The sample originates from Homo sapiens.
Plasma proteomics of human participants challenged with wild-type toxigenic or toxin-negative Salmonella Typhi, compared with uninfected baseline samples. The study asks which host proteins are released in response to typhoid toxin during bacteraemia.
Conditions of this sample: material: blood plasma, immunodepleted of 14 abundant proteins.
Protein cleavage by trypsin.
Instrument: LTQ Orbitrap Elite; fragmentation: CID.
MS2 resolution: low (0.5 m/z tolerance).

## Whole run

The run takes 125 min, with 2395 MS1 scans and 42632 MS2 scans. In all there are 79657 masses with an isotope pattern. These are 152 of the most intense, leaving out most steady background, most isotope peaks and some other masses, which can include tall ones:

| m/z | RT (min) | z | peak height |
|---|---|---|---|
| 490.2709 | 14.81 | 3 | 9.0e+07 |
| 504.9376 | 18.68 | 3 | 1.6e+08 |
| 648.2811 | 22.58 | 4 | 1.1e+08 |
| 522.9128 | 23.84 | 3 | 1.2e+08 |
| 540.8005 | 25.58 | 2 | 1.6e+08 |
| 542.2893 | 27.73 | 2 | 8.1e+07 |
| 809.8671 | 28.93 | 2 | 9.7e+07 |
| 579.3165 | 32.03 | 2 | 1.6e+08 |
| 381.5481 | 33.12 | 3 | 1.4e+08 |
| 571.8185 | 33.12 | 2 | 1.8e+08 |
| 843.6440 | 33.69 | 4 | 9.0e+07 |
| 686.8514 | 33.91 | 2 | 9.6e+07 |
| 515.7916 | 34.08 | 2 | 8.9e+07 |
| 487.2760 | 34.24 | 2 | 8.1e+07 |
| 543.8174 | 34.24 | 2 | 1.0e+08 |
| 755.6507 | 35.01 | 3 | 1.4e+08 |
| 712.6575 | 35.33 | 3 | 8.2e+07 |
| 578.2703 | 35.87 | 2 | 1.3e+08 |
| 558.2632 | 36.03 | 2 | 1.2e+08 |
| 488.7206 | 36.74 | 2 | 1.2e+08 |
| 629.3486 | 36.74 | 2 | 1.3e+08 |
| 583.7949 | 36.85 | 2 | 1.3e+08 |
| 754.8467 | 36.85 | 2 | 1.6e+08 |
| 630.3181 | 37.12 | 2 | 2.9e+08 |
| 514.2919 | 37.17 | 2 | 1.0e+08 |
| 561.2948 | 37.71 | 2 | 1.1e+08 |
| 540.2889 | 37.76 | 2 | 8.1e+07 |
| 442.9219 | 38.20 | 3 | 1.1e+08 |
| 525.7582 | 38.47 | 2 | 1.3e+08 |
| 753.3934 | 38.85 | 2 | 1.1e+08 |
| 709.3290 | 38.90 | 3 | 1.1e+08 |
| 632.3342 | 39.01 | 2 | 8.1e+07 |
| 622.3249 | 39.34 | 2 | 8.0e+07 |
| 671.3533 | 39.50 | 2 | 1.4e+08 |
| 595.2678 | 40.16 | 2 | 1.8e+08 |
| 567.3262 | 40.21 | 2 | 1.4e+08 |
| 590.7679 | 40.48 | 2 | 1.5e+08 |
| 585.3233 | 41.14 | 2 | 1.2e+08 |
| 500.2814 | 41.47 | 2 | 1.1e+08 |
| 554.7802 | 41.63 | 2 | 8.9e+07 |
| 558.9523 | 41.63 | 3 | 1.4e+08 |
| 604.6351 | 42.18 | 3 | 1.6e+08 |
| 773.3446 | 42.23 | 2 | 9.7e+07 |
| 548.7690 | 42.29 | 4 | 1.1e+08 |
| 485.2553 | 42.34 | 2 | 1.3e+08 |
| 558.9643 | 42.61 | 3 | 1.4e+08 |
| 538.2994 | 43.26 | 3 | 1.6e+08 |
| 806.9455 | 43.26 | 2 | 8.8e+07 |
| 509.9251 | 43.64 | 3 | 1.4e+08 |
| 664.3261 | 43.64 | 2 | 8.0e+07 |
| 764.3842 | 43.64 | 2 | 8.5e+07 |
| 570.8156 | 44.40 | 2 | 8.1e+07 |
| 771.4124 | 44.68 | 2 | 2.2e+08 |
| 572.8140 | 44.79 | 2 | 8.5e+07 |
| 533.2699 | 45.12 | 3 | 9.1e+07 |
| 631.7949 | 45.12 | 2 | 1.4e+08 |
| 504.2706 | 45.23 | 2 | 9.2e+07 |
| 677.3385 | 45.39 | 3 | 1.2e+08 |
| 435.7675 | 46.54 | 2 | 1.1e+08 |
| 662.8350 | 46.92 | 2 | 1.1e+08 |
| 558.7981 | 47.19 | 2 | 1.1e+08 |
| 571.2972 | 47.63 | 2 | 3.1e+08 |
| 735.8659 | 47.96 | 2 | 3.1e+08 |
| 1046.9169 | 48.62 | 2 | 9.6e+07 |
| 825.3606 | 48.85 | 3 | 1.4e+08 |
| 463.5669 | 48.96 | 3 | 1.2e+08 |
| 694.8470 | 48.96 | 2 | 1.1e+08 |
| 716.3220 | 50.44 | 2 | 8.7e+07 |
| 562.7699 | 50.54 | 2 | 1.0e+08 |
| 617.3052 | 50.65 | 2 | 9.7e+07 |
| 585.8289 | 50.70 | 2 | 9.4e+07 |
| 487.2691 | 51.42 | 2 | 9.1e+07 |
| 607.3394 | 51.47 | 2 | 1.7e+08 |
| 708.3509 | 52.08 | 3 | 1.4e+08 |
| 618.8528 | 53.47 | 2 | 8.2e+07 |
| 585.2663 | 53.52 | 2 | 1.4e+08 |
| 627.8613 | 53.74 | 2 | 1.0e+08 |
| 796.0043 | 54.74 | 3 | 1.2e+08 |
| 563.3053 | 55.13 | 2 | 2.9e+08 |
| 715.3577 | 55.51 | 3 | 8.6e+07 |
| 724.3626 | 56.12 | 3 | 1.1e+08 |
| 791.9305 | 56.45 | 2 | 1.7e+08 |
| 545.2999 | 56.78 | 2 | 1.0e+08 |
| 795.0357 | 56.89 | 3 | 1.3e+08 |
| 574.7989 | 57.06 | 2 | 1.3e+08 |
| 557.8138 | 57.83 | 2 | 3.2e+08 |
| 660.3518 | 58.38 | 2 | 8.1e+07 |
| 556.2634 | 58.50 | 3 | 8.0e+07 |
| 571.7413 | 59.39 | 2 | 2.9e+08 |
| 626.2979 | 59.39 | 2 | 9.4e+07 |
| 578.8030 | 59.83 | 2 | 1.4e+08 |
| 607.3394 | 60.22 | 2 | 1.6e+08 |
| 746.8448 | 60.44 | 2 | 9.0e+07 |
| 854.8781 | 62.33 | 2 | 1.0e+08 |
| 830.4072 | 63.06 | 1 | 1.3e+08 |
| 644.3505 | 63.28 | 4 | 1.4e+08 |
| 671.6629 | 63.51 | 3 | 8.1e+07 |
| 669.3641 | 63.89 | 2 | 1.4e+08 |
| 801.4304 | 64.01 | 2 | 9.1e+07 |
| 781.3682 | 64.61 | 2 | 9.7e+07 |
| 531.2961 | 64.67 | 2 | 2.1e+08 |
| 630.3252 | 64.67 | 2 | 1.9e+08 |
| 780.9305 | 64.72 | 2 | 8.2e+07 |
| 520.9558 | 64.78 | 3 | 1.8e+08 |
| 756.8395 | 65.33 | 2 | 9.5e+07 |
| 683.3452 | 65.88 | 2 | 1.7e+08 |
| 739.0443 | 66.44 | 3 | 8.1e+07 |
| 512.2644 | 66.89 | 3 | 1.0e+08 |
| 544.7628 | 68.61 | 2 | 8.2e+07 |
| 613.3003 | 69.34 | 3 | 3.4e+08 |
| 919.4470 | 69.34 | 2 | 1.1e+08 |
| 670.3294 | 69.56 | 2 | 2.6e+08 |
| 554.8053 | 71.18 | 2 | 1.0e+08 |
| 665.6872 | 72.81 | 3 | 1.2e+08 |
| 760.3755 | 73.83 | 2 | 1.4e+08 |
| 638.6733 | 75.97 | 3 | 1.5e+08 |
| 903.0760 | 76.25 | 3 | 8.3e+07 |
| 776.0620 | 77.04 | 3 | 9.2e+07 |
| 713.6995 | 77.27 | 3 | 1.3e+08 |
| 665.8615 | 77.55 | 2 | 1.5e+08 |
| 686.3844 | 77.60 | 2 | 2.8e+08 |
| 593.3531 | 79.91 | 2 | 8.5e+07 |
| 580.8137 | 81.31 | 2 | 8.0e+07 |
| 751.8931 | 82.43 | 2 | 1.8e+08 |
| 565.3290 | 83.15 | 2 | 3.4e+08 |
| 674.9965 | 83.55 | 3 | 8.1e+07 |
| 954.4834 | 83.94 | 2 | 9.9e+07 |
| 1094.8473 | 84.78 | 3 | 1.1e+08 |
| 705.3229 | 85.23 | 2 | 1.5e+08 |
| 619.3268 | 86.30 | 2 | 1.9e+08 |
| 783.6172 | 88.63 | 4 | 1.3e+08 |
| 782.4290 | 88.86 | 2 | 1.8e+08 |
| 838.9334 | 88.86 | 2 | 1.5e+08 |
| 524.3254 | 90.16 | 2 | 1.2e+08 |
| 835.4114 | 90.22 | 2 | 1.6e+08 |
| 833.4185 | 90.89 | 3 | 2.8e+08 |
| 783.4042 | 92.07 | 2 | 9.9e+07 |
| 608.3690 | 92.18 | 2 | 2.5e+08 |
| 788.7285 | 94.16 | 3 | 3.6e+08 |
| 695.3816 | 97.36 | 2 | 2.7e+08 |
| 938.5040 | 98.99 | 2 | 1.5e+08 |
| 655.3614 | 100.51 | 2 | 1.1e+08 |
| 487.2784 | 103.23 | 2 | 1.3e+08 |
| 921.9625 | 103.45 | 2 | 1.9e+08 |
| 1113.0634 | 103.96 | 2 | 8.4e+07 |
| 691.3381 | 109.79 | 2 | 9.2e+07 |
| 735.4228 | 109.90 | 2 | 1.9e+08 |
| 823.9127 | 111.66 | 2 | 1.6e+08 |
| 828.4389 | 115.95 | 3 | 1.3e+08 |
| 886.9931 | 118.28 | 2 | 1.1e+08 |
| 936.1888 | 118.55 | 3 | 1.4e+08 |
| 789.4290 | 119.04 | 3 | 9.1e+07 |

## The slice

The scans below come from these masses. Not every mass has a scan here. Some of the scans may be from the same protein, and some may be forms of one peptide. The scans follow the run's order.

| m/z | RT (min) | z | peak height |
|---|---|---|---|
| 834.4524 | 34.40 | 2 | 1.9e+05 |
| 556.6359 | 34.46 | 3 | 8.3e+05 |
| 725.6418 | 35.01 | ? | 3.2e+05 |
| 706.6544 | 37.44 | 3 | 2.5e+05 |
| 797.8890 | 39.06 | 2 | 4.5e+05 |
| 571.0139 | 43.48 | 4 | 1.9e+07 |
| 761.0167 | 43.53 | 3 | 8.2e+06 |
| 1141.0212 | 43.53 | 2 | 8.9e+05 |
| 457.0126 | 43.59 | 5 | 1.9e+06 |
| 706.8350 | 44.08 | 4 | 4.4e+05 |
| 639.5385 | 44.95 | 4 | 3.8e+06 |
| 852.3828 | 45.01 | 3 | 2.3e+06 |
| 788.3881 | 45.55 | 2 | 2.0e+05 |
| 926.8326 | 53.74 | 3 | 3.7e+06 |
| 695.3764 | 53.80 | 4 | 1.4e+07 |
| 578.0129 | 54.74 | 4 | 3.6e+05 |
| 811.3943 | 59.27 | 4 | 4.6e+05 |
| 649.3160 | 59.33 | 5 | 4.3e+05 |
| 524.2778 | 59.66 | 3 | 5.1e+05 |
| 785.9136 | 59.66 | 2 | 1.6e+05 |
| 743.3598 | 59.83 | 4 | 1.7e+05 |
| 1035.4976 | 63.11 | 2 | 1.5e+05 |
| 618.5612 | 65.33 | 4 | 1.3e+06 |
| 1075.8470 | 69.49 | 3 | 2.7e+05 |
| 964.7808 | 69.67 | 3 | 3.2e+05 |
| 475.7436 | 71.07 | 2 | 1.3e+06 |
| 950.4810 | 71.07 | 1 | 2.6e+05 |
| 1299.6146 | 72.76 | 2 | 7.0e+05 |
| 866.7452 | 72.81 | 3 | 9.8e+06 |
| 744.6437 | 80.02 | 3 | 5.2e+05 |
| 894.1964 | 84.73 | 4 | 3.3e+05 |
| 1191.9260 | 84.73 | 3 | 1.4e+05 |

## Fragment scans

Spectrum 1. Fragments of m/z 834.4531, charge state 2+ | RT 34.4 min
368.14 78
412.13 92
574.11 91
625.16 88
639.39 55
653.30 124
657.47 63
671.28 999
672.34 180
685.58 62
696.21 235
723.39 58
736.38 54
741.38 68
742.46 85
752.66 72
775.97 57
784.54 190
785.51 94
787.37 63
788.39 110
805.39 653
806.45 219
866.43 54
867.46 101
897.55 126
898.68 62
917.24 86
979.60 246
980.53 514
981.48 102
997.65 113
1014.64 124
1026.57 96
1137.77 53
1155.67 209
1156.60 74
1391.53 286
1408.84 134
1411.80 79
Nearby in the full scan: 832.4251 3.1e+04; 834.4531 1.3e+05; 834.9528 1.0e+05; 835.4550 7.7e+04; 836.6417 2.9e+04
Matched peaks: 574.11 -> y5, 671.28 -> y6 +P, 784.54 -> y7 +L, 897.55 -> y8 +L, 1026.57 -> y9 +E, 1155.67 -> y10 +E, 1411.80 -> y12 +QK, 997.65 -> b8, 1408.84 -> b12, 653.30 -> y6-H2O, 368.14 -> b3-NH3, 625.16 -> b5-NH3, 866.43 -> b7-H2O, 867.46 -> b7-NH3, 979.60 -> b8-H2O, 980.53 -> b8-NH3, 672.34 -> y6 isotope, 785.51 -> y7 isotope, 898.68 -> y8 isotope, 981.48 -> b8-NH3 isotope, 1156.60 -> y10 isotope
Match: QQQKEELLPAQDIK
Confidence: 99%
Lower-ranked matches: none
Source protein: Complement factor B (CFB, P00751)

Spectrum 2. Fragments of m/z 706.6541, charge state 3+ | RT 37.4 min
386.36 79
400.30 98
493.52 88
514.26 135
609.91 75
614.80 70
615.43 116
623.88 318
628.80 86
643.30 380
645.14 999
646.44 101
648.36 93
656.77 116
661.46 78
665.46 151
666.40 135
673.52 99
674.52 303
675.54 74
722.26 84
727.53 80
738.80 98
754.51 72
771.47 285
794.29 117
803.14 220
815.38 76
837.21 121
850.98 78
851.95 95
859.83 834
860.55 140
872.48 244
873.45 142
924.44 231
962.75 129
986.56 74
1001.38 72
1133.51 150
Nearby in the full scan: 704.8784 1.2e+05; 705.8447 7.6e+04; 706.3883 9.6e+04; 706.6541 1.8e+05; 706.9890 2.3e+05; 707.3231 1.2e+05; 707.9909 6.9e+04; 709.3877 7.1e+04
Matched peaks: 771.47 -> y6, 872.48 -> y7 +T, 493.52 -> y8++ +L, 1133.51 -> b9, 623.88 -> b10++ +L, 674.52 -> b11++ +T, 986.56 -> b16++, 754.51 -> y6-NH3, 645.14 -> b5-H2O, 614.80 -> b10-H2O++, 665.46 -> b11-H2O++, 873.45 -> y7 isotope
Match: (+27.99)-WDM(+15.99)ADNEQVLTTEHEKK
Confidence: 35%
Lower-ranked matches: none
Source protein: Probable splicing factor YJU2B (YJU2B, P13994), if the peptide is right

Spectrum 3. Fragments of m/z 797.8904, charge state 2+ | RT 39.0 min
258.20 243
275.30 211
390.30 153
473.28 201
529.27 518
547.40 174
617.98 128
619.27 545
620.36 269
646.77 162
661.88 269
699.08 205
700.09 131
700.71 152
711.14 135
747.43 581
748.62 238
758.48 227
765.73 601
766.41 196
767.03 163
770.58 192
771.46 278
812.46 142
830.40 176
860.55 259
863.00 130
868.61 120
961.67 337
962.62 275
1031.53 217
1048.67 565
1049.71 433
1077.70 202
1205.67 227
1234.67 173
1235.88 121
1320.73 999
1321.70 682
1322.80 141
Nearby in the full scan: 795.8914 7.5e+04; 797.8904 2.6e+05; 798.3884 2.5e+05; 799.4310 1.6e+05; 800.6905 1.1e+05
Matched peaks: 275.30 -> y2 +QK, 390.30 -> y3 +D, 619.27 -> y5 +TQ, 747.43 -> y6 +K, 860.55 -> y7 +L, 961.67 -> y8 +T, 1048.67 -> y9 +S, 1234.67 -> y10 +W, 617.98 -> y10++, 547.40 -> b5, 1077.70 -> b10, 1205.67 -> b11 +Q, 1320.73 -> b12 +D, 258.20 -> y2-NH3, 1031.53 -> y9-NH3, 529.27 -> b5-H2O, 830.40 -> b8-H2O, 620.36 -> y5 isotope, 748.62 -> y6 isotope, 1049.71 -> y9 isotope
Match: (+27.99)-STGSWSTLKTQDQK
Confidence: 80%
Lower-ranked matches: none
Source protein: Complement factor B (CFB, P00751), if the peptide is right

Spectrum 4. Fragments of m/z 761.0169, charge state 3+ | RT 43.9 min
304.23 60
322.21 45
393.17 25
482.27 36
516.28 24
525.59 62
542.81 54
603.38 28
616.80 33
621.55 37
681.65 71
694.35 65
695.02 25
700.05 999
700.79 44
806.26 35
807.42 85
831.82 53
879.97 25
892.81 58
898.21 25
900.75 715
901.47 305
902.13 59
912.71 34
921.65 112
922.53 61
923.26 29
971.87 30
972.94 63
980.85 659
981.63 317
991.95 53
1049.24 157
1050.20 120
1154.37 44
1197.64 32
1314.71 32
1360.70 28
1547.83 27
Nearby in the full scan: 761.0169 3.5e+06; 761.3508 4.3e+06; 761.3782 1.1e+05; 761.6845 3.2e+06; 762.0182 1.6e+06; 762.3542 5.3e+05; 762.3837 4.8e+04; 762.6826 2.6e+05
Matched peaks: 621.55 -> y4, 807.42 -> y6 +GE, 921.65 -> y7 +N, 1197.64 -> y9 +FE, 900.75 -> y14++, 980.85 -> y15++ +C(+57.02), 1049.24 -> y16++ +H, 700.05 -> y16+++, 322.21 -> b3 +AIH, 482.27 -> b4 +C(+57.02), 542.81 -> b9++, 1360.70 -> b11 +FE, 912.71 -> b15++, 603.38 -> y4-H2O, 304.23 -> b3-H2O, 922.53 -> y7 isotope
Match: AIHC(+57.02)PRPHDFENGEYWPR
Confidence: 99%
Lower-ranked matches: none
Source protein: Complement factor B (CFB, P00751)

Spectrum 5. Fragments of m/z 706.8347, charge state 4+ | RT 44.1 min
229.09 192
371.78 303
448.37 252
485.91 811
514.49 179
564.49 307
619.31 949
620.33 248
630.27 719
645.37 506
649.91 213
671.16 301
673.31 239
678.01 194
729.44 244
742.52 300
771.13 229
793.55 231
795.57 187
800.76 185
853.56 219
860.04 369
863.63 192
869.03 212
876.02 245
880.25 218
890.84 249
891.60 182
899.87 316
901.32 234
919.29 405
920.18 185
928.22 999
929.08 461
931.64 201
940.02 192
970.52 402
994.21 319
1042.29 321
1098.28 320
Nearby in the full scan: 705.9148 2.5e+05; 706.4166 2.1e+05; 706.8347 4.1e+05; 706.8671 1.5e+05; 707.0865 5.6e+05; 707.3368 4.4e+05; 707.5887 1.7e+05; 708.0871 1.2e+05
Matched peaks: 630.27 -> y5, 729.44 -> y6 +V, 514.49 -> y9++ +PNS, 928.22 -> y16++, 619.31 -> y16+++, 1042.29 -> y18++ +PM, 742.52 -> b6, 371.78 -> b6++, 970.52 -> b8 +PM, 485.91 -> b8++, 899.87 -> b15++, 1098.28 -> b19++, 678.01 -> y12-H2O++, 890.84 -> b15-H2O++ or b15-NH3++
Match: LRYHGDPMPC(+57.02)PKEDTPNSVWEPAK
Confidence: 90%
Lower-ranked matches: none
Source protein: Complement C1s subcomponent (C1S, P09871)

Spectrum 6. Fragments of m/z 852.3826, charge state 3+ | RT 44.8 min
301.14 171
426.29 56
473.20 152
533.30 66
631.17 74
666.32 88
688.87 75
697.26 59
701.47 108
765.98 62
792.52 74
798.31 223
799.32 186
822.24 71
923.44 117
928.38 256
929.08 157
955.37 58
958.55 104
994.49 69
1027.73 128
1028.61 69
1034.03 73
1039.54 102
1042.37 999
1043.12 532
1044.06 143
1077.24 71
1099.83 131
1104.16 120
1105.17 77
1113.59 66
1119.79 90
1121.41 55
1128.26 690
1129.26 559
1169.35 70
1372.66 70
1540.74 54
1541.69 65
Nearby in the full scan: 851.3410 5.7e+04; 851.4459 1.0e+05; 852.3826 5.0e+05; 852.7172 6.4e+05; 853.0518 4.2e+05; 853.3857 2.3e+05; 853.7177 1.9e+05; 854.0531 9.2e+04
Against scan 5, the neutral mass is about 269.18 Da lighter. Recurring here: that scan's y16++ and y18++. Moved by the same mass: that scan's b6 to 473.20 (b4 here), b8 to 701.47 (b6 here).
Matched peaks: 1027.73 -> y9, 1372.66 -> y12 +EDT, 533.30 -> y14+++ +PK, 928.38 -> y16++ +PC(+57.02), 1042.37 -> y18++ +PM, 1099.83 -> y19++ +D, 1128.26 -> y20++ +G, 301.14 -> b2 +YH, 473.20 -> b4 +GD, 701.47 -> b6 +PM, 958.55 -> b8 +PC(+57.02), 1121.41 -> b19++, 1169.35 -> b20++ +P, 426.29 -> y4-H2O, 1028.61 -> y9 isotope
Match: YHGDPMPC(+57.02)PKEDTPNSVWEPAK
Confidence: 99%
Lower-ranked matches: none
Source protein: Complement C1s subcomponent (C1S, P09871)

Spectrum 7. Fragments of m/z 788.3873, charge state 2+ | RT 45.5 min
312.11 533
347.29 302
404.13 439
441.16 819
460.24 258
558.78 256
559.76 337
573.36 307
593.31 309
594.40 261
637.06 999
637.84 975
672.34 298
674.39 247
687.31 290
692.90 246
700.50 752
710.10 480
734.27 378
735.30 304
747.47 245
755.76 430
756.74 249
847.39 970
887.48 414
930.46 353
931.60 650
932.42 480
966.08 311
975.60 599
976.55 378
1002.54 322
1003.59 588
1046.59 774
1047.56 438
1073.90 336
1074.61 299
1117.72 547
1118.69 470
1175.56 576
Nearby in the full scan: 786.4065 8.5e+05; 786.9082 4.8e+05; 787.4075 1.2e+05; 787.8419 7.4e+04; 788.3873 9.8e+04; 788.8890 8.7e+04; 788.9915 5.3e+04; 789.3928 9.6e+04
Matched peaks: 347.29 -> y3 +AEK, 460.24 -> y4 +L, 573.36 -> y5 +L, 687.31 -> y6 +N, 847.39 -> y7 +C(+57.02), 975.60 -> y8 +K, 1046.59 -> y9 +A, 1117.72 -> y10 +A, 674.39 -> y12++ +TE, 710.10 -> y13++ +A, 1003.59 -> b9, 558.78 -> b10++ +L, 312.11 -> b3-H2O, 441.16 -> b4-H2O, 976.55 -> y8 isotope, 1047.56 -> y9 isotope, 1118.69 -> y10 isotope
Match: (+27.99)-EATEAAKC(+57.02)NLLAEK
Confidence: 85%
Lower-ranked matches: none
Source protein: Alpha-2-HS-glycoprotein (AHSG, P02765)

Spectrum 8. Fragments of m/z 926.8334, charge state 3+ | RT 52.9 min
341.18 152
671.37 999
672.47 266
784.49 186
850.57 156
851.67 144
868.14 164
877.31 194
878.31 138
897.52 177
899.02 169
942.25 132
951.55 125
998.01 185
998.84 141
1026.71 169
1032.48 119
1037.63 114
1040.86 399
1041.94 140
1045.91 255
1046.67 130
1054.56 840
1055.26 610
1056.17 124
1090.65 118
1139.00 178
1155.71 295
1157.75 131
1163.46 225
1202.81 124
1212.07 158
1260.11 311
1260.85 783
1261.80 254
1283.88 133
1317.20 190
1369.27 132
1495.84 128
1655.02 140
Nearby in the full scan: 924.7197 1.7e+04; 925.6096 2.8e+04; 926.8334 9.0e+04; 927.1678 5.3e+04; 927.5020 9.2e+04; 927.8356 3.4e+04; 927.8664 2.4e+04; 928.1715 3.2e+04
Compared with scan 1, this peptide measures about 1110.59 Da heavier. Recurring here: that scan's y6, y7, y8, y9 and y10.
Matched peaks: 671.37 -> y6, 784.49 -> y7 +L, 897.52 -> y8 +L, 1026.71 -> y9 +E, 1155.71 -> y10 +E, 1283.88 -> y11 +K, 1163.46 -> y20++, 341.18 -> b3 +ALR, 850.57 -> b8, 951.55 -> b9 +T, 1495.84 -> b13, 877.31 -> b15++ +KE, 998.01 -> b17++ +EL, 1054.56 -> b18++ +L, 1139.00 -> b20++ +PA, 1202.81 -> b21++ +Q, 1260.11 -> b22++ +D, 868.14 -> b15-H2O++, 672.47 -> y6 isotope
Match: ALRLPPTTTC(+57.02)QQQKEELLPAQDIK
Confidence: 99%
Lower-ranked matches: none
Source protein: Complement factor B (CFB, P00751)

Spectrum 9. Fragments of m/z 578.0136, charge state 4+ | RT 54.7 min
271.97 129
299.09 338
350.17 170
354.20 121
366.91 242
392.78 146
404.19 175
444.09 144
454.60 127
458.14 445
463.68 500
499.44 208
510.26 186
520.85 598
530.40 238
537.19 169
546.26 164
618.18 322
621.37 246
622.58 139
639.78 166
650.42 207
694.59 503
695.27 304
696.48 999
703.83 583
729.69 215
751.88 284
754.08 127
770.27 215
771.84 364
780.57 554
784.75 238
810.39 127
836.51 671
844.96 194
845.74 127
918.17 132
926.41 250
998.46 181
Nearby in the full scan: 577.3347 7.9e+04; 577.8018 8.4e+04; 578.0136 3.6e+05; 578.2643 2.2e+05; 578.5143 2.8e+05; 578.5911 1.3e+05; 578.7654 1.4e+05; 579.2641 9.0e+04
Against scan 4, this peptide measures about 28.00 Da heavier. Recurring here: that scan's y4. Shifted by that mass, divided by the ion's charge: that scan's b3 to 350.17, b4 to 510.26, b15++ to 926.41.
Matched peaks: 271.97 -> y2 +PR, 458.14 -> y3 +W, 621.37 -> y4 +Y, 404.19 -> y6++ +GE, 350.17 -> b3 +(+27.99)-AIH, 510.26 -> b4 +C(+57.02), 499.44 -> b8++, 694.59 -> b11++ +DFE, 463.68 -> b11+++, 751.88 -> b12++ +N, 780.57 -> b13++ +G, 520.85 -> b13+++, 844.96 -> b14++ +E, 926.41 -> b15++ +Y, 618.18 -> b15+++
Match: (+27.99)-AIHC(+57.02)PRPHDFENGEYWPR
Confidence: 80%
Lower-ranked matches: none
Source protein: Complement factor B (CFB, P00751), if the peptide is right

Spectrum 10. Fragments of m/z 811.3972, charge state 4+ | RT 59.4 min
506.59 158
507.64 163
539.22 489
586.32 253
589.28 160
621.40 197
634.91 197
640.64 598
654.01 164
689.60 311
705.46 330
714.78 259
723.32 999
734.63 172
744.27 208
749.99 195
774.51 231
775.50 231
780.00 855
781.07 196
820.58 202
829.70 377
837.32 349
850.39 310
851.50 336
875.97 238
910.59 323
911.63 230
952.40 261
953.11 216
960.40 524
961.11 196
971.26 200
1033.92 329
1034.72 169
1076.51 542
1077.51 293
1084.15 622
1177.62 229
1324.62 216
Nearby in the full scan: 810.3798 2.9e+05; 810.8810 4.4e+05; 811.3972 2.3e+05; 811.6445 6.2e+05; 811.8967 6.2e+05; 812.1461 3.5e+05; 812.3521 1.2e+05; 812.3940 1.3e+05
Matched peaks: 621.40 -> y6, 1076.51 -> y10, 1177.62 -> y11 +T, 589.28 -> y11++, 1324.62 -> y12 +F, 829.70 -> y15++ +AYV, 744.27 -> b6, 910.59 -> b16++, 960.40 -> b17++ +V, 640.64 -> b17+++, 1033.92 -> b18++ +F, 689.60 -> b18+++, 1084.15 -> b19++ +T, 723.32 -> b19+++, 837.32 -> b22+++ +PNM, 1077.51 -> y10 isotope
Match: C(+57.02)KEVKVEKPTADAEAYVFTPNMIC(+57.02)AGGEK
Confidence: 90%
Lower-ranked matches: none
Source protein: Complement C1s subcomponent (C1S, P09871)

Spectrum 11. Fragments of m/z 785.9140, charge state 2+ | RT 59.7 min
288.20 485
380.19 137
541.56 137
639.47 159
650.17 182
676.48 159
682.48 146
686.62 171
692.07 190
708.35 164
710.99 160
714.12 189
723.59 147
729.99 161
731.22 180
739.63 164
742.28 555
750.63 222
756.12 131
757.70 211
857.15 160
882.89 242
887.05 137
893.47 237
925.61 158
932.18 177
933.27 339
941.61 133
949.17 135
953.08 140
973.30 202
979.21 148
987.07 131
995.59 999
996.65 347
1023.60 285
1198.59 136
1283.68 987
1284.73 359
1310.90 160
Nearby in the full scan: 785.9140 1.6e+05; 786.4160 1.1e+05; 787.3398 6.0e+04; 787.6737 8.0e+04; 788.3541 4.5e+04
Matched peaks: 288.20 -> y2 +IR, 639.47 -> y5 +VHD, 995.59 -> y8 +PMK, 1283.68 -> b10, 996.65 -> y8 isotope, 1284.73 -> b10 isotope
Match: LFWEPMKVHDIR
Confidence: 90%
Lower-ranked matches: none
Source protein: Glutathione peroxidase 3 (GPX3, P22352) (or a close relative)

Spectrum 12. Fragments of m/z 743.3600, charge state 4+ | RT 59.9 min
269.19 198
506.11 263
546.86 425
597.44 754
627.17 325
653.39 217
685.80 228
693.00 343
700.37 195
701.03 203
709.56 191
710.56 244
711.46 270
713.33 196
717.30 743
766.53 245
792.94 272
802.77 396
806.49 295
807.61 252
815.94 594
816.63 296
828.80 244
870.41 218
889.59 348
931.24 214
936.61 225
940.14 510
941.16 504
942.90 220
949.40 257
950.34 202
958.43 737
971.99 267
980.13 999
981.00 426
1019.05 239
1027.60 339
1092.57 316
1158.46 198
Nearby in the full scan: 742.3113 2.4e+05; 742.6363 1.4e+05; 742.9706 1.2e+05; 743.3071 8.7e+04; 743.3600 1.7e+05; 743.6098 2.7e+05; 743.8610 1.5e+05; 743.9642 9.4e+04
Matched peaks: 1092.57 -> y10, 546.86 -> y10++, 597.44 -> y11++ +T, 713.33 -> b6, 766.53 -> b14++, 815.94 -> b15++ +V, 889.59 -> b16++ +F, 940.14 -> b17++ +T, 627.17 -> b17+++, 711.46 -> y13-H2O++, 792.94 -> y14-H2O++, 931.24 -> b17-H2O++
Match: EVKVEKPTADAEAYVFTPNM(+15.99)IC(+57.02)AGGEK
Confidence: 60%
Lower-ranked matches: none
Source protein: Complement C1s subcomponent (C1S, P09871), if the peptide is right

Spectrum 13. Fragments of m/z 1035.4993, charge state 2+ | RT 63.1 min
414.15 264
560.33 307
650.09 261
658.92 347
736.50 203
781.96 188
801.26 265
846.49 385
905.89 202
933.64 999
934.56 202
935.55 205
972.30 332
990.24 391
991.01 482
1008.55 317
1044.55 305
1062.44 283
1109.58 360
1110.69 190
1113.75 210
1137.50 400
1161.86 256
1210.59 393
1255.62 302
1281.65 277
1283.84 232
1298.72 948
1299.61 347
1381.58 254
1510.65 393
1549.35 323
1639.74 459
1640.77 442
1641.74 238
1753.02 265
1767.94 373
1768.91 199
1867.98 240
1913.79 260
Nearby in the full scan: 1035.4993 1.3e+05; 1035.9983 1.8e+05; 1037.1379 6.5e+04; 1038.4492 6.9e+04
Matched peaks: no assignments
Match: unknown

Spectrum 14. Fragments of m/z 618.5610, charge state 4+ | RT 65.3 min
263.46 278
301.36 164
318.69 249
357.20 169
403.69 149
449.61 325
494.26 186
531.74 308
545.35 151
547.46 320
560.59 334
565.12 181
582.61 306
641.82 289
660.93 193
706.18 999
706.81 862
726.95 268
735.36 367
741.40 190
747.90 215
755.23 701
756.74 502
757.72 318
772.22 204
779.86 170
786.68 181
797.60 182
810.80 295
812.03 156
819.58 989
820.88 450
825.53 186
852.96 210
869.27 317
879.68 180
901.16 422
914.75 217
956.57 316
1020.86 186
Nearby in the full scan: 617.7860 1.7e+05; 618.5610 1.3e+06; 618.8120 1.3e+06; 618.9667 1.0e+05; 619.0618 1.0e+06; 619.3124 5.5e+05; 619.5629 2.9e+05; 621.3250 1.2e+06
Matched peaks: 560.59 -> y5, 786.68 -> y7 +LL, 914.75 -> y8 +Q, 755.23 -> y13++, 819.58 -> y14++ +E, 869.27 -> y15++ +V, 735.36 -> b6, 706.18 -> b12++, 956.57 -> b16++, 1020.86 -> b17++ +K
Match: (+27.99)-QLKEHAVEGDC(+57.02)DFQLLKLDGK
Confidence: 75%
Lower-ranked matches: none
Source protein: Alpha-2-HS-glycoprotein (AHSG, P02765), if the peptide is right

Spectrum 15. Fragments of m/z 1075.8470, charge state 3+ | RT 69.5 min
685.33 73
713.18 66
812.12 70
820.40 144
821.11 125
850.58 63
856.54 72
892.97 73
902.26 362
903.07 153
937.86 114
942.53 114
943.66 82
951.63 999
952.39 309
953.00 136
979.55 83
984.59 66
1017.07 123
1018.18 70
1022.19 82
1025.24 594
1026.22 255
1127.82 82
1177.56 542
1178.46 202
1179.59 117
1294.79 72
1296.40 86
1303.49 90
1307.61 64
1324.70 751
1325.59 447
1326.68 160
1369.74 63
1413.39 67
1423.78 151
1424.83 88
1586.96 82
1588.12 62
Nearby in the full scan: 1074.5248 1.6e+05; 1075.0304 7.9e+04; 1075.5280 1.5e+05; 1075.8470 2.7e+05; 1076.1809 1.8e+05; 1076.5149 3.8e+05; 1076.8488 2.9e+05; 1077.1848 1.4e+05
Matched peaks: 979.55 -> y9, 1177.56 -> y11 +TP, 1324.70 -> y12 +F, 1423.78 -> y13 +V, 1586.96 -> y14 +Y, 1413.39 -> y26++, 856.54 -> b7, 984.59 -> b8 +K, 902.26 -> b16++, 951.63 -> b17++ +V, 1025.24 -> b18++ +F, 1303.49 -> b23++, 1307.61 -> y12-NH3, 892.97 -> b16-H2O++, 820.40 -> b15++ or y15-H2O++, 942.53 -> b17-H2O++ or y26+++, 1178.46 -> y11 isotope, 1325.59 -> y12 isotope, 1424.83 -> y13 isotope, 1588.12 -> y14 isotope
Match: C(+39.99)KEVKVEKPTADAEAYVFTPNMIC(+57.02)AGGEK
Confidence: 35%
Lower-ranked matches: none
Source protein: Complement C1s subcomponent (C1S, P09871), if the peptide is right

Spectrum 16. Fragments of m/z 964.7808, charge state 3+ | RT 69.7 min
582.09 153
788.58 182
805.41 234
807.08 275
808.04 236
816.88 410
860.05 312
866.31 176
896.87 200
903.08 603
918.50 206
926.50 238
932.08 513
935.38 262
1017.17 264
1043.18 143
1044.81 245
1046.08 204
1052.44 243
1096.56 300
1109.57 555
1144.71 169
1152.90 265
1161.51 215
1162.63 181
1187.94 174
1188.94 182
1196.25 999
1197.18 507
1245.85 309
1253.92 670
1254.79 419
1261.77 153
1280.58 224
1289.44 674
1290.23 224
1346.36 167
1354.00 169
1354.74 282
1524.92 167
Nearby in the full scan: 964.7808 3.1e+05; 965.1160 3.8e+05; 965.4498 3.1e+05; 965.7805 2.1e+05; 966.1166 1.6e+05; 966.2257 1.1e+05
Matched peaks: 805.41 -> y6, 918.50 -> y7 +I, 1161.51 -> y9 +NE, 816.88 -> y13++, 1052.44 -> y17++, 1152.90 -> y19++ +SN, 1196.25 -> y20++ +S, 1253.92 -> y21++ +D, 1289.44 -> y22++ +A, 860.05 -> y22+++, 1354.00 -> y23++ +E, 903.08 -> y23+++, 932.08 -> y24+++ +S, 1261.77 -> b12, 1044.81 -> b19++, 1043.18 -> y17-H2O++, 866.31 -> y14++ or b16++, 1162.63 -> y9 isotope
Match: VSEADSSNADWVTKQLNEINYEDHK
Confidence: 90%
Lower-ranked matches: none
Source protein: Complement factor B (CFB, P00751)

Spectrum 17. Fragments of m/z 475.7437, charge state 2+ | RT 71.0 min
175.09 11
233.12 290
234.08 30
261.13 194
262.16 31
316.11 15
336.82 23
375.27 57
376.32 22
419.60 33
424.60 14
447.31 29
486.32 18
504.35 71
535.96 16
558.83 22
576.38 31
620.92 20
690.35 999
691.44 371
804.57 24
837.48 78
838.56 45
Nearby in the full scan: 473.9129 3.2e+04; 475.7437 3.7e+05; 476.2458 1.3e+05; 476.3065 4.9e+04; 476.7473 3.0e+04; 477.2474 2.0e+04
Matched peaks: 375.27 -> y3 +PMK, 504.35 -> y4 +E, 690.35 -> y5 +W, 837.48 -> y6 +F, 261.13 -> b2 +LF, 447.31 -> b3 +W, 576.38 -> b4 +E, 804.57 -> b6 +PM, 486.32 -> y4-H2O, 336.82 -> y5-H2O++, 233.12 -> a2, 691.44 -> y5 isotope, 838.56 -> y6 isotope
Match: LFWEPMK
Confidence: 99%
Lower-ranked matches: none
Source protein: Glutathione peroxidase 3 (GPX3, P22352) (or a close relative)

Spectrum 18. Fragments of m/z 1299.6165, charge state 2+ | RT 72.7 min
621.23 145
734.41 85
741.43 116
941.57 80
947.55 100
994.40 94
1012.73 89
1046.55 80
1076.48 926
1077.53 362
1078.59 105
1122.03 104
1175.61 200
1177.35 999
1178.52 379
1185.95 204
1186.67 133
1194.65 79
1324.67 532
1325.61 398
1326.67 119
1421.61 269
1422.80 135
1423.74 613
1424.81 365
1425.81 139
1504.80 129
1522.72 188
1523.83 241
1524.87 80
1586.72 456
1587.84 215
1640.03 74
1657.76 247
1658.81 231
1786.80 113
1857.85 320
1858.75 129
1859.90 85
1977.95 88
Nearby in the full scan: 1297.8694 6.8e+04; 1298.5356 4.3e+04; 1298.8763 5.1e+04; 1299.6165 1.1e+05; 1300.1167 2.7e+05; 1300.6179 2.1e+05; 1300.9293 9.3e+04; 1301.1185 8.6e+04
Against scan 10, this peptide measures about 644.34 Da lighter. Recurring here: that scan's y6, y10, y11 and y12.
Matched peaks: 621.23 -> y6, 734.41 -> y7 +I, 1076.48 -> y10 +PNM, 1177.35 -> y11 +T, 1324.67 -> y12 +F, 1423.74 -> y13 +V, 1586.72 -> y14 +Y, 1657.76 -> y15 +A, 1786.80 -> y16 +E, 1857.85 -> y17 +A, 1185.95 -> y22++, 741.43 -> b7, 941.57 -> b9 +AE, 1175.61 -> b11 +AY, 1421.61 -> b13 +VF, 1522.72 -> b14 +T, 1977.95 -> b18, 994.40 -> b10-H2O, 1504.80 -> b14-H2O, 1077.53 -> y10 isotope, 1178.52 -> y11 isotope, 1325.61 -> y12 isotope, 1422.80 -> b13 isotope, 1424.81 -> y13 isotope, 1587.84 -> y14 isotope, 1658.81 -> y15 isotope, 1858.75 -> y17 isotope
Match: VEKPTADAEAYVFTPNMIC(+57.02)AGGEK
Confidence: 90%
Lower-ranked matches: none
Source protein: Complement C1s subcomponent (C1S, P09871)

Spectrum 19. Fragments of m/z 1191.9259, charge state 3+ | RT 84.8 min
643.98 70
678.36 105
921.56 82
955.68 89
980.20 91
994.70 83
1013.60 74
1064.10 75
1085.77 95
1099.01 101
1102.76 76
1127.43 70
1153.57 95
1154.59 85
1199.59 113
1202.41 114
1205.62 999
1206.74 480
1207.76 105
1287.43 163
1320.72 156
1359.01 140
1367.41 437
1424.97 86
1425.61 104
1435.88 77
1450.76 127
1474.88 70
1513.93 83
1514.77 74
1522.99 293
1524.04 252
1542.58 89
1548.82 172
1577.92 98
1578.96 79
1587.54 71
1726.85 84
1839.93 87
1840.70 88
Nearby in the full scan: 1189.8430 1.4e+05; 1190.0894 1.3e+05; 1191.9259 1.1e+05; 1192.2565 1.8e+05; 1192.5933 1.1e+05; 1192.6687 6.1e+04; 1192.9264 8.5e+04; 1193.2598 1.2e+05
Matched peaks: 678.36 -> y6, 1205.62 -> y11, 1320.72 -> y12 +D, 1548.82 -> y14 +VE, 1202.41 -> y22++, 1287.43 -> y24++ +GI, 1367.41 -> y25++ +C(+57.02), 1424.97 -> y26++ +D, 1522.99 -> y28++ +PV, 1726.85 -> b15, 1013.60 -> b18++ +NGK, 1127.43 -> b20++ +VE, 980.20 -> y18-H2O++, 1577.92 -> y29-H2O++, 1153.57 -> y21++ or b10-H2O, 1206.74 -> y11 isotope
Match: LKC(+57.02)QPVDC(+57.02)GIPESIENGKVEDPESTLFGSVIR
Confidence: 90%
Lower-ranked matches: none
Source protein: Complement C1s subcomponent (C1S, P09871)

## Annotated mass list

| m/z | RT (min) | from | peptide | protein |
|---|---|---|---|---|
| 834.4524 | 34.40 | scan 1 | QQQKEELLPAQDIK | CFB |
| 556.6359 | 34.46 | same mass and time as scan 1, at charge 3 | QQQKEELLPAQDIK | CFB |
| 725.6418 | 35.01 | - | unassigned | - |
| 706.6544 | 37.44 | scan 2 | (+27.99)-WDM(+15.99)ADNEQVLTTEHEKK (only a guess) | YJU2B, if the peptide is right |
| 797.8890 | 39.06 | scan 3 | (+27.99)-STGSWSTLKTQDQK (uncertain) | CFB, if the peptide is right |
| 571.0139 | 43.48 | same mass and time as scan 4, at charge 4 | AIHC(+57.02)PRPHDFENGEYWPR | CFB |
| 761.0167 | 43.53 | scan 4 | AIHC(+57.02)PRPHDFENGEYWPR | CFB |
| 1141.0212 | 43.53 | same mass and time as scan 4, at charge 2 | AIHC(+57.02)PRPHDFENGEYWPR | CFB |
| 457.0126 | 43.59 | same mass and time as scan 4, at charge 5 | AIHC(+57.02)PRPHDFENGEYWPR | CFB |
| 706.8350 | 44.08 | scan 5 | LRYHGDPMPC(+57.02)PKEDTPNSVWEPAK | C1S |
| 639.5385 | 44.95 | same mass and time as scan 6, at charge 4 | YHGDPMPC(+57.02)PKEDTPNSVWEPAK | C1S |
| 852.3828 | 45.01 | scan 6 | YHGDPMPC(+57.02)PKEDTPNSVWEPAK | C1S |
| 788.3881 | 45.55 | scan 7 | (+27.99)-EATEAAKC(+57.02)NLLAEK | AHSG |
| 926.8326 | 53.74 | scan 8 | ALRLPPTTTC(+57.02)QQQKEELLPAQDIK | CFB |
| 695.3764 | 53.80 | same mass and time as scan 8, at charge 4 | ALRLPPTTTC(+57.02)QQQKEELLPAQDIK | CFB |
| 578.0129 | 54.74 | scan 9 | (+27.99)-AIHC(+57.02)PRPHDFENGEYWPR (uncertain) | CFB, if the peptide is right |
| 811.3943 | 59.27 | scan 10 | C(+57.02)KEVKVEKPTADAEAYVFTPNMIC(+57.02)AGGEK | C1S |
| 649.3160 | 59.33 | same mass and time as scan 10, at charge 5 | C(+57.02)KEVKVEKPTADAEAYVFTPNMIC(+57.02)AGGEK | C1S |
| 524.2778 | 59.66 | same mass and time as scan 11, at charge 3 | LFWEPMKVHDIR | GPX3 (or a close relative) |
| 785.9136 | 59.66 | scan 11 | LFWEPMKVHDIR | GPX3 (or a close relative) |
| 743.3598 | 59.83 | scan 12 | EVKVEKPTADAEAYVFTPNM(+15.99)IC(+57.02)AGGEK (uncertain) | C1S, if the peptide is right |
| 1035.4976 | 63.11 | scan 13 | unassigned | - |
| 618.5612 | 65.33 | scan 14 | (+27.99)-QLKEHAVEGDC(+57.02)DFQLLKLDGK (uncertain) | AHSG, if the peptide is right |
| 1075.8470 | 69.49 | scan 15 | C(+39.99)KEVKVEKPTADAEAYVFTPNMIC(+57.02)AGGEK (only a guess) | C1S, if the peptide is right |
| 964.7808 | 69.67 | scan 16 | VSEADSSNADWVTKQLNEINYEDHK | CFB |
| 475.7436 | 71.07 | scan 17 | LFWEPMK | GPX3 (or a close relative) |
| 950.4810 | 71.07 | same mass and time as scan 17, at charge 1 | LFWEPMK | GPX3 (or a close relative) |
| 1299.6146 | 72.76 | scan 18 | VEKPTADAEAYVFTPNMIC(+57.02)AGGEK | C1S |
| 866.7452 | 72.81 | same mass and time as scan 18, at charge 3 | VEKPTADAEAYVFTPNMIC(+57.02)AGGEK | C1S |
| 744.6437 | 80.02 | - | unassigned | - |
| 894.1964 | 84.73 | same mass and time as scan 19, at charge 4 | LKC(+57.02)QPVDC(+57.02)GIPESIENGKVEDPESTLFGSVIR | C1S |
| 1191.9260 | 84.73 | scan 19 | LKC(+57.02)QPVDC(+57.02)GIPESIENGKVEDPESTLFGSVIR | C1S |

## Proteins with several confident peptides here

- Scans 1, 4, 8 and 16: 4 peptides of Complement factor B (CFB, P00751). These scans cover residues 100-117, 324-348 and 606-629 of its 764 residues. Scans 3 and 9 may belong here too.
- Scans 5, 6, 10, 18 and 19: 5 peptides of Complement C1s subcomponent (C1S, P09871). These scans cover residues 285-308, 352-383 and 595-623 of its 688 residues. Scans 12 and 15 may belong here too.
- Scans 11 and 17: 2 peptides of Glutathione peroxidase 3 (GPX3, P22352). These scans cover residues 169-180 of its 226 residues. Each could also come from a close relative.